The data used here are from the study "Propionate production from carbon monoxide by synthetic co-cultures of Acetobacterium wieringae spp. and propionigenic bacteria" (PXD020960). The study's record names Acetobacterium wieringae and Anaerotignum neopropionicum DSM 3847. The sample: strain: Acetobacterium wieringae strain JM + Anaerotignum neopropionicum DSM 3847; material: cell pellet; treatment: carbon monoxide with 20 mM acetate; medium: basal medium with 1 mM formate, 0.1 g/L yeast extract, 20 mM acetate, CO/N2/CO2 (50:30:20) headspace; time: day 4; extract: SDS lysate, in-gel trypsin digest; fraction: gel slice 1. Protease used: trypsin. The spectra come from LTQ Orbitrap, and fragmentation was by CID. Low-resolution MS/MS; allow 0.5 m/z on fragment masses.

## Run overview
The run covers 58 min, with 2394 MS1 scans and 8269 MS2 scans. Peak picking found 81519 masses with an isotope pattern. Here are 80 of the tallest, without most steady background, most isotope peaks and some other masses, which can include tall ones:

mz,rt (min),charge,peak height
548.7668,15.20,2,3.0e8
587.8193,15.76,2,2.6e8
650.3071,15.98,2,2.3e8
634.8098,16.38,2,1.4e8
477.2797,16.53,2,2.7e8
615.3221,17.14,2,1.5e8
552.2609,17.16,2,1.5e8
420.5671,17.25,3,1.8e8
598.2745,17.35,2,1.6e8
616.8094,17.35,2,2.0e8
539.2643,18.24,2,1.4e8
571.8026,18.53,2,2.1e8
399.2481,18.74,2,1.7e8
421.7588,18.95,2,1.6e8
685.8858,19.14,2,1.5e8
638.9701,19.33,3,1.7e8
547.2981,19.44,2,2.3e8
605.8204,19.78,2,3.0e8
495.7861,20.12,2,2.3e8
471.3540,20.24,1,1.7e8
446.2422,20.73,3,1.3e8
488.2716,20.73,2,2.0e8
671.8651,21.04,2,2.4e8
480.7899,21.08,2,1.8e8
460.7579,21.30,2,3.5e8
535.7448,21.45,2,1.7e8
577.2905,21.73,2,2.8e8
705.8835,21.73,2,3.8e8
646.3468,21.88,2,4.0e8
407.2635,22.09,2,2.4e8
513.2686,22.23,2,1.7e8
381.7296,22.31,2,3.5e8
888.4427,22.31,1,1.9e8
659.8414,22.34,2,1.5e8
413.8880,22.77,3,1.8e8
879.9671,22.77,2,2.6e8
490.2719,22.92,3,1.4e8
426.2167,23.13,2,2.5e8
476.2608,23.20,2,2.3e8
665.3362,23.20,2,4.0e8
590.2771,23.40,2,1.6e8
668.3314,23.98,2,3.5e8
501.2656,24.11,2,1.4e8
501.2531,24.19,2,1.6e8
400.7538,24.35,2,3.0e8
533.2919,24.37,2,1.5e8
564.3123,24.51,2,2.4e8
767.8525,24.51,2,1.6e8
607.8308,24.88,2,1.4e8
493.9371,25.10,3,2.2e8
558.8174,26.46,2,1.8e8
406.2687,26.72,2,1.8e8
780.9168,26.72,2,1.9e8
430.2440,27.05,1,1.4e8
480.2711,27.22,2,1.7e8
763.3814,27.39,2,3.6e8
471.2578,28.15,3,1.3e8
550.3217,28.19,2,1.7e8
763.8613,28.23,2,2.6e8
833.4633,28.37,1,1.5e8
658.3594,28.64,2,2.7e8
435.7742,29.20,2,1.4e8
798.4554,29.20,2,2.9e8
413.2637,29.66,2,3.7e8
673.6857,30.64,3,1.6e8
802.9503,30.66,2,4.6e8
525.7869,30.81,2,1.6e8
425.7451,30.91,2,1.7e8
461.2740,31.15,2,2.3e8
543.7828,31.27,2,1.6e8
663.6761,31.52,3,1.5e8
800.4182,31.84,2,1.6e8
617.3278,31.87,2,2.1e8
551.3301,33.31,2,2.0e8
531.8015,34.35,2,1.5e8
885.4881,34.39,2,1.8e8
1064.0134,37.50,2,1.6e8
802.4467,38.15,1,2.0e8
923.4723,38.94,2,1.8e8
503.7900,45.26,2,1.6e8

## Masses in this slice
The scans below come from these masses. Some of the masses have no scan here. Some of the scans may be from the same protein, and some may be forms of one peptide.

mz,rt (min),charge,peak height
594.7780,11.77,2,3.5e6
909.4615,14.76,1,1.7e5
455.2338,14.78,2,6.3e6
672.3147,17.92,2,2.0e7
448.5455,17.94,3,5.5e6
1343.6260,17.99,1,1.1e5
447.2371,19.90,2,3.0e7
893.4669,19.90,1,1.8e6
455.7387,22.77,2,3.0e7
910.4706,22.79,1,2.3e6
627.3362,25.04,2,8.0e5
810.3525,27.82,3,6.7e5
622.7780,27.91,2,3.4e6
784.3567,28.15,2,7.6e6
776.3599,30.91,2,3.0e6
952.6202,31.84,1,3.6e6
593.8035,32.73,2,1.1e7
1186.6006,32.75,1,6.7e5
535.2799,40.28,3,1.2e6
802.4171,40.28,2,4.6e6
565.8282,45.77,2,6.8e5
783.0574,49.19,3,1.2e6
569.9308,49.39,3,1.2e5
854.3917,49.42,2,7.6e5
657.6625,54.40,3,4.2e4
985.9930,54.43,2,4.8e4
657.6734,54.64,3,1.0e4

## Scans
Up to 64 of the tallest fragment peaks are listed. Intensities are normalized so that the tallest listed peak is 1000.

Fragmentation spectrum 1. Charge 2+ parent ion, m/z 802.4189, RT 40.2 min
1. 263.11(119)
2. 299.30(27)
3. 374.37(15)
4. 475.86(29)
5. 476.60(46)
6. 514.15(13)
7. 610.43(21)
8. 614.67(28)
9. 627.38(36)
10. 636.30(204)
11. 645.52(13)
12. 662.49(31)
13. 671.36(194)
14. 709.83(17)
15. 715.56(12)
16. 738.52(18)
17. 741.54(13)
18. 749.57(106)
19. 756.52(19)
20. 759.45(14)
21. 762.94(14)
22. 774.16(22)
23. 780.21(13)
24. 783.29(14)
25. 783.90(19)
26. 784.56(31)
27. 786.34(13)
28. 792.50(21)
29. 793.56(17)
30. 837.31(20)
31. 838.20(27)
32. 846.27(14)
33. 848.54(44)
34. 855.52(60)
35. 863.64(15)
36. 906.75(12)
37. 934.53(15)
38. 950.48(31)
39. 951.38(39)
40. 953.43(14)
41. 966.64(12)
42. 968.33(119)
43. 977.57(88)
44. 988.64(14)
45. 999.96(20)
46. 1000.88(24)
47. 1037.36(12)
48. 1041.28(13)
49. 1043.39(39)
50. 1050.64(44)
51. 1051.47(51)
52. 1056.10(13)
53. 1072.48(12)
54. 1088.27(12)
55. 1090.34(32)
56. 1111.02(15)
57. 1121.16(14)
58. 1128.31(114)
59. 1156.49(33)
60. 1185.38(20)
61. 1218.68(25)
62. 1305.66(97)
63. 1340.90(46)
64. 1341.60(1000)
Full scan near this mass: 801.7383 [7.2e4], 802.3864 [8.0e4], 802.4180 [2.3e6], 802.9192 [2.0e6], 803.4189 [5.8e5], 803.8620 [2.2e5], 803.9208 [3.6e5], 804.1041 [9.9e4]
Proposed peptide: NAISQLEVIC(cam)GRPF
Reliability: 99%
Other candidates: -
Source protein: R-phenyllactate dehydratase subunit alpha (fldB, A0A136WE19, Anaerotignum neopropionicum)
Ions assigned: y2 +PF at 263.11, y5 +C(cam)GR at 636.30, y6 +I at 749.57, y7 +V at 848.54, y8 +E at 977.57, y10 +QL at 1218.68, y11 +S at 1305.66, b3 +NAI at 299.30, b6 +SQL at 627.38, b8 +EV at 855.52, b9 +I at 968.33, b10 +C(cam) at 1128.31, b12 +GR at 1341.60, b12^2 at 671.36, b6-17 at 610.43, b9-18 at 950.48, b9-17 at 951.38

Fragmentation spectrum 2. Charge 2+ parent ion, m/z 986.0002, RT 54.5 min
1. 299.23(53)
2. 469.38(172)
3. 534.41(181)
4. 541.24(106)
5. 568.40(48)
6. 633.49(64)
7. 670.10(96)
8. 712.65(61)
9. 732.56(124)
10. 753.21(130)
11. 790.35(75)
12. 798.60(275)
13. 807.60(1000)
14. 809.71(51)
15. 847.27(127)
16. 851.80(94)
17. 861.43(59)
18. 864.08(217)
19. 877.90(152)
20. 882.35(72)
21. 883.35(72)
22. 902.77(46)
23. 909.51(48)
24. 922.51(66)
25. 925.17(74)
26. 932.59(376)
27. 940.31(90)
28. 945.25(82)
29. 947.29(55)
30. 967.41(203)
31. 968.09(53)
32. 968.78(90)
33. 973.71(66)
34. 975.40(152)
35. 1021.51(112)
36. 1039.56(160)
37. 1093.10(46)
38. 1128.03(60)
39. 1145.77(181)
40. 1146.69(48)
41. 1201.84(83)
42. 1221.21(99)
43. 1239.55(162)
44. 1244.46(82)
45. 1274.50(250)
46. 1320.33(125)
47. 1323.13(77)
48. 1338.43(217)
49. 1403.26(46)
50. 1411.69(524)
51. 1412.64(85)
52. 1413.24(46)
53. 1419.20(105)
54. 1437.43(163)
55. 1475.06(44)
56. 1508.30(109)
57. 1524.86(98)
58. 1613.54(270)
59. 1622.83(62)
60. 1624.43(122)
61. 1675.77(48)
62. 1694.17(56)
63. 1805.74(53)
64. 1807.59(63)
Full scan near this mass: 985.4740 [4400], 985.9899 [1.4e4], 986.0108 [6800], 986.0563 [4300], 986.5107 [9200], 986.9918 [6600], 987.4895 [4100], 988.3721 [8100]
Proposed peptide: EDLPLEENVAEVVANAMK
Reliability: 90%
Other candidates: -
Source protein: Glutamine synthetase type III (FXB42_03820, A0A5D0WUB8)
Ions assigned: y5 at 534.41, y6 +V at 633.49, y7 +V at 732.56, y8 +E at 861.43, y9 +A at 932.59, y11 +NV at 1145.77, y12 +E at 1274.50, y15 +PLE at 1613.54, y15^2 at 807.60, y16^2 +L at 864.08, b5 at 568.40, b8 +EEN at 940.31, b9 +V at 1039.56, b11 +AE at 1239.55, b12 +V at 1338.43, b13 +V at 1437.43, b15 +AN at 1622.83, b8-18 at 922.51, b9-18 at 1021.51, b16-18 at 1675.77, y15-18^2 or a7 at 798.60, y11 iso1 at 1146.69

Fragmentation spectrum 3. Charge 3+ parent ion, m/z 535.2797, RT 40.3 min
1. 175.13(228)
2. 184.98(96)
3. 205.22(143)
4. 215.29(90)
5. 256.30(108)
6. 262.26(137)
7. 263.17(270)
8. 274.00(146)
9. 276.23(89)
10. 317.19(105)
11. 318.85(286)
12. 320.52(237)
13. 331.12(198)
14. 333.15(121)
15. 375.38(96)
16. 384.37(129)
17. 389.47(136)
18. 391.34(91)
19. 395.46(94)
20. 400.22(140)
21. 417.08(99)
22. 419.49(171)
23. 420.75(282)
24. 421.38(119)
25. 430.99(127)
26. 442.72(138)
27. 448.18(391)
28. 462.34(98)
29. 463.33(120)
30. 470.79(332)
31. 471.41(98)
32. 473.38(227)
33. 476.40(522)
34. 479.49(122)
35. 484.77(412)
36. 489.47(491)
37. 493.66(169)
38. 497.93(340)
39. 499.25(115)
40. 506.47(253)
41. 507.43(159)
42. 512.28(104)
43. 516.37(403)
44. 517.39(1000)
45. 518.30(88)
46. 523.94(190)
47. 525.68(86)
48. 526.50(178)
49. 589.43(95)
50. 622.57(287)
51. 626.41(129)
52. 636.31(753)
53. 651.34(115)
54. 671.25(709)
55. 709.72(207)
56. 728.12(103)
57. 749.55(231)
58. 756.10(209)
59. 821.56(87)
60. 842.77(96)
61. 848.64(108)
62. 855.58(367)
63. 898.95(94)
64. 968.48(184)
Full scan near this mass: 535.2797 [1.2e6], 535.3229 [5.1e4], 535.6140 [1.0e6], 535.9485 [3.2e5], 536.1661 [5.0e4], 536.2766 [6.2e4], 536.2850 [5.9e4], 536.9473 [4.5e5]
Same neutral mass as scan 1, in a different charge state and at about the same time. Shared peaks include scan 1's b8, b9, b12^2, y2, y5, y6 and y7.
Proposed peptide: NAISQLEVIC(cam)GRPF
Reliability: 99%
Other candidates: -
Source protein: R-phenyllactate dehydratase subunit alpha (fldB, A0A136WE19, Anaerotignum neopropionicum)
Ions assigned: y2 +PF at 263.17, y4 +GR at 476.40, y5 +C(cam) at 636.31, y5^2 at 318.85, y6 +I at 749.55, y6^2 at 375.38, y7 +V at 848.64, y8^2 +E at 489.47, b8 at 855.58, b9 +I at 968.48, b9^2 at 484.77, b12^2 +C(cam)GR at 671.25, b8-18^2 or y3 at 419.49

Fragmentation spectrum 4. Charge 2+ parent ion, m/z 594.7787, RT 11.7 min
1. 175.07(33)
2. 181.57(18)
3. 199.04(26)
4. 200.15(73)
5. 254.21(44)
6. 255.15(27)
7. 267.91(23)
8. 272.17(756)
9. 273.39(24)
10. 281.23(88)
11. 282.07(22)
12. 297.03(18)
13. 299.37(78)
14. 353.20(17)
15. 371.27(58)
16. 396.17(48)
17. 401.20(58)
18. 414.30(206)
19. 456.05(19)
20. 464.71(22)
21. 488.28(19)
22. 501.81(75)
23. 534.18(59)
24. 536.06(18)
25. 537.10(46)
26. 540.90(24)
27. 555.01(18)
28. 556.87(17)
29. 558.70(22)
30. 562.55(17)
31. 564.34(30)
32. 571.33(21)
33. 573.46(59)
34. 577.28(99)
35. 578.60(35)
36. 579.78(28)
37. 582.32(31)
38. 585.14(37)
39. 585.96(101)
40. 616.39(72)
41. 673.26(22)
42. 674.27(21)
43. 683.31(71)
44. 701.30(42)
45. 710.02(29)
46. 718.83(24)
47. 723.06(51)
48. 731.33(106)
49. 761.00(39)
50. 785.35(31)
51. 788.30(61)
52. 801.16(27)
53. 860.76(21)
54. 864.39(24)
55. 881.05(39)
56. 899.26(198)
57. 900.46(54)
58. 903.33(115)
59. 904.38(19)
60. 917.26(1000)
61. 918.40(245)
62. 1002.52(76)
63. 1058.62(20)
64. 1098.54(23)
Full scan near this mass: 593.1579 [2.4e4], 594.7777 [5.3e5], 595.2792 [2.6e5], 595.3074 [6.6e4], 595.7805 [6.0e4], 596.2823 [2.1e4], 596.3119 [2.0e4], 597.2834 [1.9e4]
Proposed peptide: VSVDGDQTDPR
Reliability: 99%
Other candidates: -
Source protein: R-phenyllactate dehydratase subunit alpha (fldB, A0A136WE19, Anaerotignum neopropionicum)
Ions assigned: y1 +R at 175.07, y2 +P at 272.17, y4 +TD at 488.28, y5 +Q at 616.39, y6 +D at 731.33, y7 +G at 788.30, y8 +D at 903.33, y9 +V at 1002.52, y9^2 at 501.81, b4 at 401.20, b7 +GDQ at 701.30, b9 +TD at 917.26, y2-18 at 254.21, b7-18 at 683.31, b8-17 at 785.35, b9-18 at 899.26, parent-18^2 at 585.96, y8 iso1 at 904.38, b9 iso1 at 918.40

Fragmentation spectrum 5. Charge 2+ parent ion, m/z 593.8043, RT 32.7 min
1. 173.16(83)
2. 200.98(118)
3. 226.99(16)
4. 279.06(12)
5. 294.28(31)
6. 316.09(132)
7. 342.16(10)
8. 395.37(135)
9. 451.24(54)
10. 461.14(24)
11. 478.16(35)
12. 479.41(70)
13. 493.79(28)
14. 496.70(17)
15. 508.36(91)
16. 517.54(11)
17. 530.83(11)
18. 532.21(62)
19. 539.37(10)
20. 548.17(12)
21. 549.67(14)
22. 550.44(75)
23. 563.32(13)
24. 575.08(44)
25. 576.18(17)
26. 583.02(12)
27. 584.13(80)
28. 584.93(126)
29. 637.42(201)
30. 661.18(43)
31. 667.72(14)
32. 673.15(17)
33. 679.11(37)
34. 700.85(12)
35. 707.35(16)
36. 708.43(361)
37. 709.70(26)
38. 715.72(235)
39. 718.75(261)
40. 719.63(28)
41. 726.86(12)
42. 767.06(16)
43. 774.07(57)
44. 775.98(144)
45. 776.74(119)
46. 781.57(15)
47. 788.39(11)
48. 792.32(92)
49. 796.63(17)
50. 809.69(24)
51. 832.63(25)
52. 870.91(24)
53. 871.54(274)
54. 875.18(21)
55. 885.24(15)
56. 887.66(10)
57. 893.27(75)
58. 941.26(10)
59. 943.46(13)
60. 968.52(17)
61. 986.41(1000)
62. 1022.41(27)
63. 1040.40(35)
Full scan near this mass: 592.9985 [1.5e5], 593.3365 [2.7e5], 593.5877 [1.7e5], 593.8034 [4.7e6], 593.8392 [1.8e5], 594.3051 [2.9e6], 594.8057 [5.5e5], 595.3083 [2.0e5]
Proposed peptide: SLDYAEITFK
Reliability: 99%
Other candidates: -
Source protein: R-phenyllactate dehydratase subunit alpha (fldB, A0A136WE19, Anaerotignum neopropionicum)
Ions assigned: y2 +FK at 294.28, y3 +T at 395.37, y4 +I at 508.36, y5 +E at 637.42, y6 +A at 708.43, y7 +Y at 871.54, y8 +D at 986.41, y8^2 at 493.79, b2 +SL at 200.98, b3 +D at 316.09, b4 +Y at 479.41, b7 +AEI at 792.32, b8 +T at 893.27, b9 +F at 1040.40, b4-18 at 461.14, b5-18 at 532.21, b6-18 at 661.18, b9-18 at 1022.41, a2 at 173.16, a4 at 451.24, parent-18^2 at 584.93

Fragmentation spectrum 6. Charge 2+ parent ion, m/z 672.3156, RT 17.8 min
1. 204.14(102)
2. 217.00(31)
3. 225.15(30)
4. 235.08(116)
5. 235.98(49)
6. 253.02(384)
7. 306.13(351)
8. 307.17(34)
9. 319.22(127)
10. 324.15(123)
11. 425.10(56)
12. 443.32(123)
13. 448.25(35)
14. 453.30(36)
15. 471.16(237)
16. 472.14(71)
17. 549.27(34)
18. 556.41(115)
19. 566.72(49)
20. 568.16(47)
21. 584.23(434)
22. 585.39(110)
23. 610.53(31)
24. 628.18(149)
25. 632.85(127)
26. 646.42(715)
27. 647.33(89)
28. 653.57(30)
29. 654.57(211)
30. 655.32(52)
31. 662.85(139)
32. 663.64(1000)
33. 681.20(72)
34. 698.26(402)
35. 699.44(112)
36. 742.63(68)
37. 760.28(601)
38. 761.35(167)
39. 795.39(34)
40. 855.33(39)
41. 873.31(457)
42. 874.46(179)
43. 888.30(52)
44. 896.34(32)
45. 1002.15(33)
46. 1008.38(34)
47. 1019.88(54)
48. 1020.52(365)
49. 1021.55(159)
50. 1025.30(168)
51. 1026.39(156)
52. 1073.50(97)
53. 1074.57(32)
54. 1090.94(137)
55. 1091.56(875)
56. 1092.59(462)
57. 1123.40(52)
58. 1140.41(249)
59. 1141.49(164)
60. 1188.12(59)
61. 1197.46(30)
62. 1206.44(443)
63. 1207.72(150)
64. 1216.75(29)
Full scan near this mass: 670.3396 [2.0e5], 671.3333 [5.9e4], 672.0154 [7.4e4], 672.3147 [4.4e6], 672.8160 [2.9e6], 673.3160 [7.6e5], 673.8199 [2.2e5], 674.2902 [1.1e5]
Proposed peptide: HDAFINPTEDGK
Reliability: 99%
Other candidates: -
Source protein: Glutamine synthetase type III (FXB42_03820, A0A5D0WUB8)
Ions assigned: y2 +GK at 204.14, y3 +D at 319.22, y4 +E at 448.25, y5 +T at 549.27, y6 +P at 646.42, y7 +N at 760.28, y8 +I at 873.31, y9 +F at 1020.52, y10 +A at 1091.56, y11 +D at 1206.44, b2 +HD at 253.02, b3 +A at 324.15, b4 +F at 471.16, b5 +I at 584.23, b6 +N at 698.26, b7 +P at 795.39, b8 +T at 896.34, b9 +E at 1025.30, b10 +D at 1140.41, b11 +G at 1197.46, y6-18 at 628.18, y8-18 at 855.33, y10-18 at 1073.50, b2-18 at 235.08, b3-18 at 306.13, b6-17 at 681.20, b9-17 at 1008.38, b10-17 at 1123.40, a2 at 225.15, parent-18^2 at 663.64, b4 iso1 at 472.14, b5 iso1 at 585.39, y6 iso1 at 647.33, b6 iso1 at 699.44, y7 iso1 at 761.35, y8 iso1 at 874.46, y9 iso1 at 1021.55, y10-18 iso1 at 1074.57, y10 iso1 at 1092.59, b10 iso1 at 1141.49

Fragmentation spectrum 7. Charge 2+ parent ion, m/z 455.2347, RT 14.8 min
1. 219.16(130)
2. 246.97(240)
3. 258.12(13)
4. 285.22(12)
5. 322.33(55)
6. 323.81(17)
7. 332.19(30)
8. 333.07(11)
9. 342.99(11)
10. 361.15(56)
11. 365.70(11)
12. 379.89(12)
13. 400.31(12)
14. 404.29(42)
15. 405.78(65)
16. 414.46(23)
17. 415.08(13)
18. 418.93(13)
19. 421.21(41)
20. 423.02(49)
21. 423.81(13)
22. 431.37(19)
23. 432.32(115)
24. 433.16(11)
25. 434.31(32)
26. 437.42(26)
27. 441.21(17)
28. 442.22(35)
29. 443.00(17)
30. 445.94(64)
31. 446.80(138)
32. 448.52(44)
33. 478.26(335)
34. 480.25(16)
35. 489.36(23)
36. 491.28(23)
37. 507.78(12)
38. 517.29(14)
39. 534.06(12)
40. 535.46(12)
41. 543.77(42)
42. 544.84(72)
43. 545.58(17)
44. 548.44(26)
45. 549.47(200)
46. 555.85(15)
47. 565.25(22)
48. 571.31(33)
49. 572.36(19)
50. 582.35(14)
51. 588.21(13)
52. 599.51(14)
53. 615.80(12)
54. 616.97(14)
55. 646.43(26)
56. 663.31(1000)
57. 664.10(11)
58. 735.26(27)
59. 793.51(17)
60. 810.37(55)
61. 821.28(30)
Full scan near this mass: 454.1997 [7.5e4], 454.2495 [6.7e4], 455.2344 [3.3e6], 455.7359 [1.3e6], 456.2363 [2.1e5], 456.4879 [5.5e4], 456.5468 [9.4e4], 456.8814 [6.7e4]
Proposed peptide: VFNAGVM(ox)R
Reliability: 99%
Other candidates: -
Source protein: Glutamine synthetase type III (FXB42_03820, A0A5D0WUB8)
Ions assigned: y2 +M(ox)R at 322.33, y3 +V at 421.21, y4 +G at 478.26, y5 +A at 549.47, y6 +N at 663.31, y6^2 at 332.19, y7 +F at 810.37, y7^2 at 405.78, b2 +VF at 246.97, b3 +N at 361.15, b4 +A at 432.32, b5 +G at 489.36, b7 +VM(ox) at 735.26, y6-17 at 646.43, b6-17 at 571.31, a2 at 219.16, b4 iso1 at 433.16

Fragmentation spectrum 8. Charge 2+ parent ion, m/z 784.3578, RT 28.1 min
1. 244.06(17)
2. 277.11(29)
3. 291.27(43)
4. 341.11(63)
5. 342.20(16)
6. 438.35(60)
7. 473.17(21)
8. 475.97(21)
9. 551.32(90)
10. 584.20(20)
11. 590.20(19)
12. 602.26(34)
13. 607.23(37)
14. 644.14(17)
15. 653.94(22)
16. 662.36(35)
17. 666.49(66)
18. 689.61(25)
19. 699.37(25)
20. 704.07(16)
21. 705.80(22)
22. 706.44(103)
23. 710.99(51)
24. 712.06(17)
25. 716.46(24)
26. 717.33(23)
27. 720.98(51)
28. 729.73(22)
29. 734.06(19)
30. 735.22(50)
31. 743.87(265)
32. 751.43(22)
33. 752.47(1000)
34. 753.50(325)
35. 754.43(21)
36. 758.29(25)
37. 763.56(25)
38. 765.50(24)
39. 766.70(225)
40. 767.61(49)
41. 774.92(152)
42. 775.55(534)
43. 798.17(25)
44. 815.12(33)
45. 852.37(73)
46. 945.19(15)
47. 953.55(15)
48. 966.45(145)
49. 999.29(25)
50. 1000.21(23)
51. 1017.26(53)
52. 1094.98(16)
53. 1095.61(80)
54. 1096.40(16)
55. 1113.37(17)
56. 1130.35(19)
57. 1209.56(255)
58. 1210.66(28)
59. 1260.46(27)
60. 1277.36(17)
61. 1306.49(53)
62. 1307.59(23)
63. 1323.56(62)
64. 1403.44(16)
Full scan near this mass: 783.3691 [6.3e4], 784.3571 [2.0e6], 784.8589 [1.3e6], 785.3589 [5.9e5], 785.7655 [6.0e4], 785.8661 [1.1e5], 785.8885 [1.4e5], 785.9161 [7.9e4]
Proposed peptide: M(ox)PNNENVSDLFGSK
Reliability: 99%
Other candidates: -
Source protein: Glutamine synthetase type III (FXB42_03820, A0A5D0WUB8)
Ions assigned: y3 +GSK at 291.27, y4 +F at 438.35, y5 +L at 551.32, y6 +D at 666.49, y8 +VS at 852.37, y9 +N at 966.45, y10 +E at 1095.61, y11 +N at 1209.56, y12 +N at 1323.56, y12^2 at 662.36, y13^2 +P at 710.99, b4 at 473.17, b5 +E at 602.26, b6 +N at 716.46, b9 +VSD at 1017.26, b3-18 at 341.11, b5-18 at 584.20, b6-17 at 699.37, b7-17 at 798.17, b9-18 at 999.29, b11-17 at 1260.46, parent-18^2 at 775.55, y11 iso1 at 1210.66

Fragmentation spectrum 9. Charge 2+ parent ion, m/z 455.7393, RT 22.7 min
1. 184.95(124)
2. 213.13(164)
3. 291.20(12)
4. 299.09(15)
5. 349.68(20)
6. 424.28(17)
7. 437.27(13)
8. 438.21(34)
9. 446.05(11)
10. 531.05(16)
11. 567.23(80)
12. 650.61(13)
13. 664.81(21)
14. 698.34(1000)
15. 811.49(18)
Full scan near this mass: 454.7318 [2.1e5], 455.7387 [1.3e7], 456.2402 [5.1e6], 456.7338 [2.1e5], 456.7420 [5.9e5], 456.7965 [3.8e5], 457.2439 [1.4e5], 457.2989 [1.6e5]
Proposed peptide: VIMEFSGK
Reliability: 99%
Other candidates: -
Source protein: Glutamine synthetase type III (FXB42_03820, A0A5D0WUB8)
Ions assigned: y3 +SGK at 291.20, y4 +F at 438.21, y5 +E at 567.23, y6 +M at 698.34, b2 +VI at 213.13

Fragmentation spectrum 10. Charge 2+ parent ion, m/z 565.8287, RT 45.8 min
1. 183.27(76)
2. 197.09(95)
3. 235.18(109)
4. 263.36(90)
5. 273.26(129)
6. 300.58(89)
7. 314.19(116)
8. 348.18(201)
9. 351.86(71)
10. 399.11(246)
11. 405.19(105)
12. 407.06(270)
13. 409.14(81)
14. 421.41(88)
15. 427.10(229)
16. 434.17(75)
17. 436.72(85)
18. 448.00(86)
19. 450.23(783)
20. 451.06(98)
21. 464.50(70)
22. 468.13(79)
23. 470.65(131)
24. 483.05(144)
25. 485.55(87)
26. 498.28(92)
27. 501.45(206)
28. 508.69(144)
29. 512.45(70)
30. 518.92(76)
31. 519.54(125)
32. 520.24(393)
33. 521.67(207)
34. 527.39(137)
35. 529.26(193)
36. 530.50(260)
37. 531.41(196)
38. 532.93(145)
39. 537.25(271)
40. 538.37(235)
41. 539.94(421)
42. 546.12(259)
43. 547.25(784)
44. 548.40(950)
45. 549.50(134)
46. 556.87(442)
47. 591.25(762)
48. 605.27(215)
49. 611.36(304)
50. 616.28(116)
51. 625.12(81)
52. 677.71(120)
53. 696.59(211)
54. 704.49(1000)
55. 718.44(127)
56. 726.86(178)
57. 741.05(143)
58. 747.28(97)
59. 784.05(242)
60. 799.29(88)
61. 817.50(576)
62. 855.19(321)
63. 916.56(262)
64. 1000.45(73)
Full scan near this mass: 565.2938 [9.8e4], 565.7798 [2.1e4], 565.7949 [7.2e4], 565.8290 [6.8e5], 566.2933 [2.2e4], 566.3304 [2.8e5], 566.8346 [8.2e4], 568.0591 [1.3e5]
Proposed peptide: VDVLLAIMEK
Reliability: 99%
Other candidates: -
Source protein: R-phenyllactate dehydratase subunit alpha (fldB, A0A136WE19, Anaerotignum neopropionicum)
Ions assigned: y3 +MEK at 407.06, y4 +I at 520.24, y5 +A at 591.25, y6 +L at 704.49, y7 +L at 817.50, y8 +V at 916.56, b3 +VDV at 314.19, b4 +L at 427.10, b6 +LA at 611.36, b2-18 at 197.09, a5 at 512.45, b4-18 or y7^2 at 409.14, parent-18^2 at 556.87

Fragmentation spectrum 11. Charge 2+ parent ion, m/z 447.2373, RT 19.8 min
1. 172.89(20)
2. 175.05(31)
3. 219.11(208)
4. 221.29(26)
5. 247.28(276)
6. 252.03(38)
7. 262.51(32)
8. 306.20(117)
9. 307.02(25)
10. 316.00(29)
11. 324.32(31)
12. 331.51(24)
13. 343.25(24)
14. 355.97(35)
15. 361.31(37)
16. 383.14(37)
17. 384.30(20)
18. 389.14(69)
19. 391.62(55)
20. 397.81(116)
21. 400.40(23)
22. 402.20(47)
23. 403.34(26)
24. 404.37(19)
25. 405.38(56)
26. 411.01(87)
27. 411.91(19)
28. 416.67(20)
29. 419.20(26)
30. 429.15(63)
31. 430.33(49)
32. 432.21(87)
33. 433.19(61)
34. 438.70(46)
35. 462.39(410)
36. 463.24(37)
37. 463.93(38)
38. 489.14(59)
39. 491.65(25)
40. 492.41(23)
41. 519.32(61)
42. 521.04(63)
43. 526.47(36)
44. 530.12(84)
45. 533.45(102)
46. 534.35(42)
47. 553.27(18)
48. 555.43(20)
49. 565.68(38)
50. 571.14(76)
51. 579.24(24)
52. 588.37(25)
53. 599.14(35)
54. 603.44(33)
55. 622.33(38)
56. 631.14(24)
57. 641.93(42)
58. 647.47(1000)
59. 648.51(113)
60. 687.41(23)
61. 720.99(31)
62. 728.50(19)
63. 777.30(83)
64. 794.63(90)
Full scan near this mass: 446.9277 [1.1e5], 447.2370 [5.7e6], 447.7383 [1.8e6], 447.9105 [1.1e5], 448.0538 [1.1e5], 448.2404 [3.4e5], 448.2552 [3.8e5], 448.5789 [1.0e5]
Compared with scan 7, the neutral mass is about 15.99 Da lighter. Recurring here: scan 7's b2, b3 and b4. Moved by the same mass: scan 7's y2 to 306.20, y3 to 405.38, y4 to 462.39, y5 to 533.45, y6 to 647.47.
Proposed peptide: VFNAGVMR
Reliability: 99%
Other candidates: -
Source protein: Glutamine synthetase type III (FXB42_03820, A0A5D0WUB8)
Ions assigned: y2 +MR at 306.20, y3 +V at 405.38, y4 +G at 462.39, y5 +A at 533.45, y6 +N at 647.47, y7 +F at 794.63, y7^2 at 397.81, b2 +VF at 247.28, b3 +N at 361.31, b4 +A at 432.21, b6 +GV at 588.37, b3-18 at 343.25, y4 iso1 at 463.24, y5 iso1 at 534.35, y6 iso1 at 648.51

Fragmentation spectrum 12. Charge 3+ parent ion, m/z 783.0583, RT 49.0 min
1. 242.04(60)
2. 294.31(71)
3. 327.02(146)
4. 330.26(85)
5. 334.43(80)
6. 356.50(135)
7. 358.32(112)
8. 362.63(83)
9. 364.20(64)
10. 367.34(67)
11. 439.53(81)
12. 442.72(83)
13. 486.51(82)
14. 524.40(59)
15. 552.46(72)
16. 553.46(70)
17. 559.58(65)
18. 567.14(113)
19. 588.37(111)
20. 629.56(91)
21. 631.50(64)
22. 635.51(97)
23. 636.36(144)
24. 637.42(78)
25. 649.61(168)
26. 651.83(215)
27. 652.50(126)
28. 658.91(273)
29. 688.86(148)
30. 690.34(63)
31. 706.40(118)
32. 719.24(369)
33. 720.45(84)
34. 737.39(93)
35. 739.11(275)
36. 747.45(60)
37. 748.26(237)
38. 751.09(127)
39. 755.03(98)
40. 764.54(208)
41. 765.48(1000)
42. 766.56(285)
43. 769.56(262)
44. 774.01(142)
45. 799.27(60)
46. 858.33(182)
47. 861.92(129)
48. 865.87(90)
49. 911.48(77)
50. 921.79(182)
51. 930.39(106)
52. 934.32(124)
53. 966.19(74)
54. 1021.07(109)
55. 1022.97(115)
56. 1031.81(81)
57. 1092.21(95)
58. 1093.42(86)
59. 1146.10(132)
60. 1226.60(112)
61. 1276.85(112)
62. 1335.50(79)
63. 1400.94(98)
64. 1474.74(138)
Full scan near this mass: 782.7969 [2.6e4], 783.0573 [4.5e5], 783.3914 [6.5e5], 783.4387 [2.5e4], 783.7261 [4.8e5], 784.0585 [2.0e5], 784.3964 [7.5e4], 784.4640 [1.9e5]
Proposed peptide: TMKEDLPLEENVAEVVANAM(ox)K
Reliability: 35%
Other candidates: IDTEMFNITSDVQFALDFLK 10%
Source protein: Glutamine synthetase type III (FXB42_03820, A0A5D0WUB8), if the peptide is right
Ions assigned under the best match: y2 +M(ox)K at 294.31, y7 at 748.26, y8^2 +E at 439.53, y10^2 +VA at 524.40, y6-18 at 631.50, y9-18 at 930.39, b8-17 at 911.48, b20-18^2 at 1092.21, a6 at 690.34

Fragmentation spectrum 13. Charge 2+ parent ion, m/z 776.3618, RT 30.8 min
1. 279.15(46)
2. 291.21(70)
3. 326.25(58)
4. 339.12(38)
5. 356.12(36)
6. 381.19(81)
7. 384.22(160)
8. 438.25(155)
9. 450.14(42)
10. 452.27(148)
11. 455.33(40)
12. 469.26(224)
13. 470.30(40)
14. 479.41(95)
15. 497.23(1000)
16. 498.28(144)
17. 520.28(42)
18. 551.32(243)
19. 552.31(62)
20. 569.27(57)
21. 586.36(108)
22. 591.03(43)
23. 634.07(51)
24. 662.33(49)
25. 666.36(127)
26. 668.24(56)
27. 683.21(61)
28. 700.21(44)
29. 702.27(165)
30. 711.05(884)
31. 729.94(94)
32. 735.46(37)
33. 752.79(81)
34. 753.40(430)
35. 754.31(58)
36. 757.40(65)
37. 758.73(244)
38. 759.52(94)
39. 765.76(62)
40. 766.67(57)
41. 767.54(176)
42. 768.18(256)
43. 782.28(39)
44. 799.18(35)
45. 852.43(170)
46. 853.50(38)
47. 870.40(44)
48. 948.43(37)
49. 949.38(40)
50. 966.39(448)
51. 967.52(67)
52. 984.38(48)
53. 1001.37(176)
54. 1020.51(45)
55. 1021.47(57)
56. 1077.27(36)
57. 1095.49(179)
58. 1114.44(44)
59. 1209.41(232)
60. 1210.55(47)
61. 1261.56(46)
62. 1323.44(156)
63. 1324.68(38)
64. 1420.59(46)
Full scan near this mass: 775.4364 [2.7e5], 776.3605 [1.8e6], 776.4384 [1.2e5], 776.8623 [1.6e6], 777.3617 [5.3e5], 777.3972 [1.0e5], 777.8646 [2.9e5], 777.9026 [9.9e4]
Against scan 8, the neutral mass is about 15.99 Da lighter. The peaks in common include scan 8's y5, y6, y8, y9, y10, y11, y12^2 and y13^2. Shifted by that mass: that scan's b5 to 586.36, b6 to 700.21, b9 to 1001.37.
Proposed peptide: MPNNENVSDLFGSK
Reliability: 99%
Other candidates: -
Source protein: Glutamine synthetase type III (FXB42_03820, A0A5D0WUB8)
Ions assigned: y3 +GSK at 291.21, y4 +F at 438.25, y5 +L at 551.32, y6 +D at 666.36, y7 +S at 753.40, y8 +V at 852.43, y9 +N at 966.39, y10 +E at 1095.49, y11 +N at 1209.41, y12^2 +N at 662.33, y13 +P at 1420.59, y13^2 at 711.05, b5 at 586.36, b6 +N at 700.21, b7 +V at 799.18, b9 +SD at 1001.37, b10 +L at 1114.44, b11 +F at 1261.56, y7-18 at 735.46, y9-18 at 948.43, y9-17 at 949.38, b3-17 at 326.25, b5-17 at 569.27, b6-17 at 683.21, b7-17 at 782.28, b9-17 at 984.38, parent-18^2 at 767.54, parent-17^2 at 768.18, y5 iso1 at 552.31, y7 iso1 at 754.31, y8 iso1 at 853.50, y9 iso1 at 967.52, y11 iso1 at 1210.55

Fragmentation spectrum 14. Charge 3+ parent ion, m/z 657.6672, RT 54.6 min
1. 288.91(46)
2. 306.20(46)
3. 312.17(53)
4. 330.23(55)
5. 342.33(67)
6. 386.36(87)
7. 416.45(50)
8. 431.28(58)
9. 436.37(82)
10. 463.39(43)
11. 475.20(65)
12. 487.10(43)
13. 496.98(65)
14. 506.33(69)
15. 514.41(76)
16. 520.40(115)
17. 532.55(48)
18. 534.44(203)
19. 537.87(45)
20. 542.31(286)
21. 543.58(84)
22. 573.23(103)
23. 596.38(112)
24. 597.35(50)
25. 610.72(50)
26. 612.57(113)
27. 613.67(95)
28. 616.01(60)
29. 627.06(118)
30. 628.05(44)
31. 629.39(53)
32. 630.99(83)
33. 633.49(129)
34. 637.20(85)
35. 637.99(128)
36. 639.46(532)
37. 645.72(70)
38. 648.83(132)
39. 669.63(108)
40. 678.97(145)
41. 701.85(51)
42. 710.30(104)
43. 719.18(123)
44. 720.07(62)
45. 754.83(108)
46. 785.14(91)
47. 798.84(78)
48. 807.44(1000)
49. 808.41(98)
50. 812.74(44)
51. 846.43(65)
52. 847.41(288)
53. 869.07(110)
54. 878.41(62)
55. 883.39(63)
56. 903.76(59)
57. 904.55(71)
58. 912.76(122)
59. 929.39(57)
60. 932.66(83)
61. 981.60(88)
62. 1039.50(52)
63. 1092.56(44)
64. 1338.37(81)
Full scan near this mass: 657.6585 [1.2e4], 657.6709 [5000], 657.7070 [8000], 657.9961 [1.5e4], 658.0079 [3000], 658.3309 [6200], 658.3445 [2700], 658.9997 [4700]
The same neutral mass as scan 2, in a different charge state and at about the same time. Recurring here: scan 2's b9, y5, y6, y9 and y15^2.
Proposed peptide: EDLPLEENVAEVVANAMK
Reliability: 99%
Other candidates: -
Source protein: Glutamine synthetase type III (FXB42_03820, A0A5D0WUB8)
Ions assigned: y4 at 463.39, y5 +A at 534.44, y6 +V at 633.49, y8^2 +EV at 431.28, y9 +A at 932.66, y11^2 +NV at 573.23, y12^2 +E at 637.99, y15^2 +PLE at 807.44, b9 at 1039.50, b9^2 at 520.40, b12^2 +AEV at 669.63, b13^2 +V at 719.18, b14^2 +A at 754.83, b16^2 +NA at 847.41, b10-18 at 1092.56, b13-18^2 at 710.30, a3 at 330.23

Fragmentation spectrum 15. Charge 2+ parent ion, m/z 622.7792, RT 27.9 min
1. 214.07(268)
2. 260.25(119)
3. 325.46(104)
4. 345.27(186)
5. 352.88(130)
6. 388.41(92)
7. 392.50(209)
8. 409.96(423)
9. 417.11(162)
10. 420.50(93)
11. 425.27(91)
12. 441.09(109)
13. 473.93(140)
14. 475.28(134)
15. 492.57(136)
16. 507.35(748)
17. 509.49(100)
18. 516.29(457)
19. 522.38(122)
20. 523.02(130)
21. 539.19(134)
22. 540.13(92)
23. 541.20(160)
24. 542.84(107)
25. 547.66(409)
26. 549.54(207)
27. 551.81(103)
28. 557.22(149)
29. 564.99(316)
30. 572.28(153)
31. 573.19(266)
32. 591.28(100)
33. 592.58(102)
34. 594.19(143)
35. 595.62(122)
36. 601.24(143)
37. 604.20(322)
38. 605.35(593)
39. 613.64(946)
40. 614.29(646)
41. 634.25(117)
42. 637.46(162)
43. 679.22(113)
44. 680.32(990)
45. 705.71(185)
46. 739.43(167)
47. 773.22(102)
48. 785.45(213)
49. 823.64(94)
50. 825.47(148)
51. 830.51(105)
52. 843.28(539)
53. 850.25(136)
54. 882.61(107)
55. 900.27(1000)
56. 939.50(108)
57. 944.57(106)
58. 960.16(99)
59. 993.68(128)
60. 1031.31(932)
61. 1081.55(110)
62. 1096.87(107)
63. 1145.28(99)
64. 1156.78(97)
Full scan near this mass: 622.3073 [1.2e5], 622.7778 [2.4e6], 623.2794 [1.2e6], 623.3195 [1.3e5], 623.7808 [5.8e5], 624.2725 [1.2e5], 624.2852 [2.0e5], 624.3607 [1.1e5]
Proposed peptide: VNMGYMEC(cam)LK
Reliability: 99%
Other candidates: -
Source protein: R-phenyllactate dehydratase subunit alpha (fldB, A0A136WE19, Anaerotignum neopropionicum)
Ions assigned: y2 +LK at 260.25, y5 +MEC(cam) at 680.32, y6 +Y at 843.28, y7 +G at 900.27, y8 +M at 1031.31, y8^2 at 516.29, y9 +N at 1145.28, y9^2 at 573.19, b2 +VN at 214.07, b3 +M at 345.27, b5 +GY at 564.99, b6-17 at 679.22, parent-18^2 at 613.64

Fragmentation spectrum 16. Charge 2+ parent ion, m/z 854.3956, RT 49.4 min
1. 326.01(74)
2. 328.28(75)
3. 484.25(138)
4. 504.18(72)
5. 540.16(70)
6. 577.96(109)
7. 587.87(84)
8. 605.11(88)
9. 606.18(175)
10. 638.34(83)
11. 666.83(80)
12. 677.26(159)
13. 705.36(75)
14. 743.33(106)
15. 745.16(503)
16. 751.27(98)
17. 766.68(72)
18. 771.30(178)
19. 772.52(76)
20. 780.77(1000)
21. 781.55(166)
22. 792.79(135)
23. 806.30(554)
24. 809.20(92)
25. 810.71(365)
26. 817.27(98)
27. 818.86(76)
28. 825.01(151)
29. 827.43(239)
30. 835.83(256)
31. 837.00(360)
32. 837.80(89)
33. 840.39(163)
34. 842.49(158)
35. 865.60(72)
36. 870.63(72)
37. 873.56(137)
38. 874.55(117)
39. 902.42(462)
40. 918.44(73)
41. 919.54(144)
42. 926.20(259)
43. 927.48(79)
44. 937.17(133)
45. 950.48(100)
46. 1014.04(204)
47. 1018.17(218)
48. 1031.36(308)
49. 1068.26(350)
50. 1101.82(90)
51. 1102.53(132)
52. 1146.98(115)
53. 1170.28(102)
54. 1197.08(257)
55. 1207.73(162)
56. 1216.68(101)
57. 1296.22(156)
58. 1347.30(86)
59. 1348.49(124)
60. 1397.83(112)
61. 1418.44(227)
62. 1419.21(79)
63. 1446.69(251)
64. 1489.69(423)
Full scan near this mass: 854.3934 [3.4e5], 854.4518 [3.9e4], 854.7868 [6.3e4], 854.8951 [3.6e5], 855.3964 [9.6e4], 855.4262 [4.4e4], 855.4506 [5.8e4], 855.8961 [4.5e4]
Proposed peptide: VQALVEMMEANMAAAE
Reliability: 99%
Other candidates: -
Source protein: R-phenyllactate dehydratase subunit alpha (fldB, A0A136WE19, Anaerotignum neopropionicum)
Ions assigned: y6 at 606.18, y7 +A at 677.26, y8 +E at 806.30, y9 +M at 937.17, y10 +M at 1068.26, y12 +VE at 1296.22, b7 at 771.30, b8 +M at 902.42, b9 +E at 1031.36, b10 +A at 1102.53, b11 +N at 1216.68, b13 +MA at 1418.44, b14 +A at 1489.69, a7 at 743.33

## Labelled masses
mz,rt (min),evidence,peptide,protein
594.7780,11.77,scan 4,VSVDGDQTDPR,fldB
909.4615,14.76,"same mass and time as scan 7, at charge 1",VFNAGVM(ox)R,Glutamine synthetase type III (A0A5D0WUB8)
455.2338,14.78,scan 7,VFNAGVM(ox)R,Glutamine synthetase type III (A0A5D0WUB8)
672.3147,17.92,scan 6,HDAFINPTEDGK,Glutamine synthetase type III (A0A5D0WUB8)
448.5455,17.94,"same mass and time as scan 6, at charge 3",HDAFINPTEDGK,Glutamine synthetase type III (A0A5D0WUB8)
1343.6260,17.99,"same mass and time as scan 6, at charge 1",HDAFINPTEDGK,Glutamine synthetase type III (A0A5D0WUB8)
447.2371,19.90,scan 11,VFNAGVMR,Glutamine synthetase type III (A0A5D0WUB8)
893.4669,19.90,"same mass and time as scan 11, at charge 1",VFNAGVMR,Glutamine synthetase type III (A0A5D0WUB8)
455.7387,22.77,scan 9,VIMEFSGK,Glutamine synthetase type III (A0A5D0WUB8)
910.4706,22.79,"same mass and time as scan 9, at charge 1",VIMEFSGK,Glutamine synthetase type III (A0A5D0WUB8)
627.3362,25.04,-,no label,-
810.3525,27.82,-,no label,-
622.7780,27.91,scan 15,VNMGYMEC(cam)LK,fldB
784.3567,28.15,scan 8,M(ox)PNNENVSDLFGSK,Glutamine synthetase type III (A0A5D0WUB8)
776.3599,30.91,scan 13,MPNNENVSDLFGSK,Glutamine synthetase type III (A0A5D0WUB8)
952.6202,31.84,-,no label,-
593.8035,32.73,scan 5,SLDYAEITFK,fldB
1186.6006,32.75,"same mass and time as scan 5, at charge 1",SLDYAEITFK,fldB
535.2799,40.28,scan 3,NAISQLEVIC(cam)GRPF,fldB
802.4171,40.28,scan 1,NAISQLEVIC(cam)GRPF,fldB
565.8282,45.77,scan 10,VDVLLAIMEK,fldB
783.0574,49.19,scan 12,TMKEDLPLEENVAEVVANAM(ox)K (only a guess),"Glutamine synthetase type III (A0A5D0WUB8), if the peptide is right"
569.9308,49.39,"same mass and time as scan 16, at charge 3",VQALVEMMEANMAAAE,fldB
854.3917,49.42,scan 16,VQALVEMMEANMAAAE,fldB
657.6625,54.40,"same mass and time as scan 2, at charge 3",EDLPLEENVAEVVANAMK,Glutamine synthetase type III (A0A5D0WUB8)
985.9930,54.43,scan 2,EDLPLEENVAEVVANAMK,Glutamine synthetase type III (A0A5D0WUB8)
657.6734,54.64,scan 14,EDLPLEENVAEVVANAMK,Glutamine synthetase type III (A0A5D0WUB8)

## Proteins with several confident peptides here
- Scans 1, 3, 4, 5, 10, 15 and 16: 6 peptides of R-phenyllactate dehydratase subunit alpha (fldB, A0A136WE19, Anaerotignum neopropionicum). These scans cover residues 91-100, 178-191, 241-250, 340-349, 386-396 and 407-422 of its 422 residues.
- Scans 2, 6, 7, 8, 9, 11, 13 and 14: 5 peptides of Glutamine synthetase type III (FXB42_03820, A0A5D0WUB8). These scans cover residues 1-22, 39-56 and 82-101 of its 697 residues. Scan 12 may belong here too.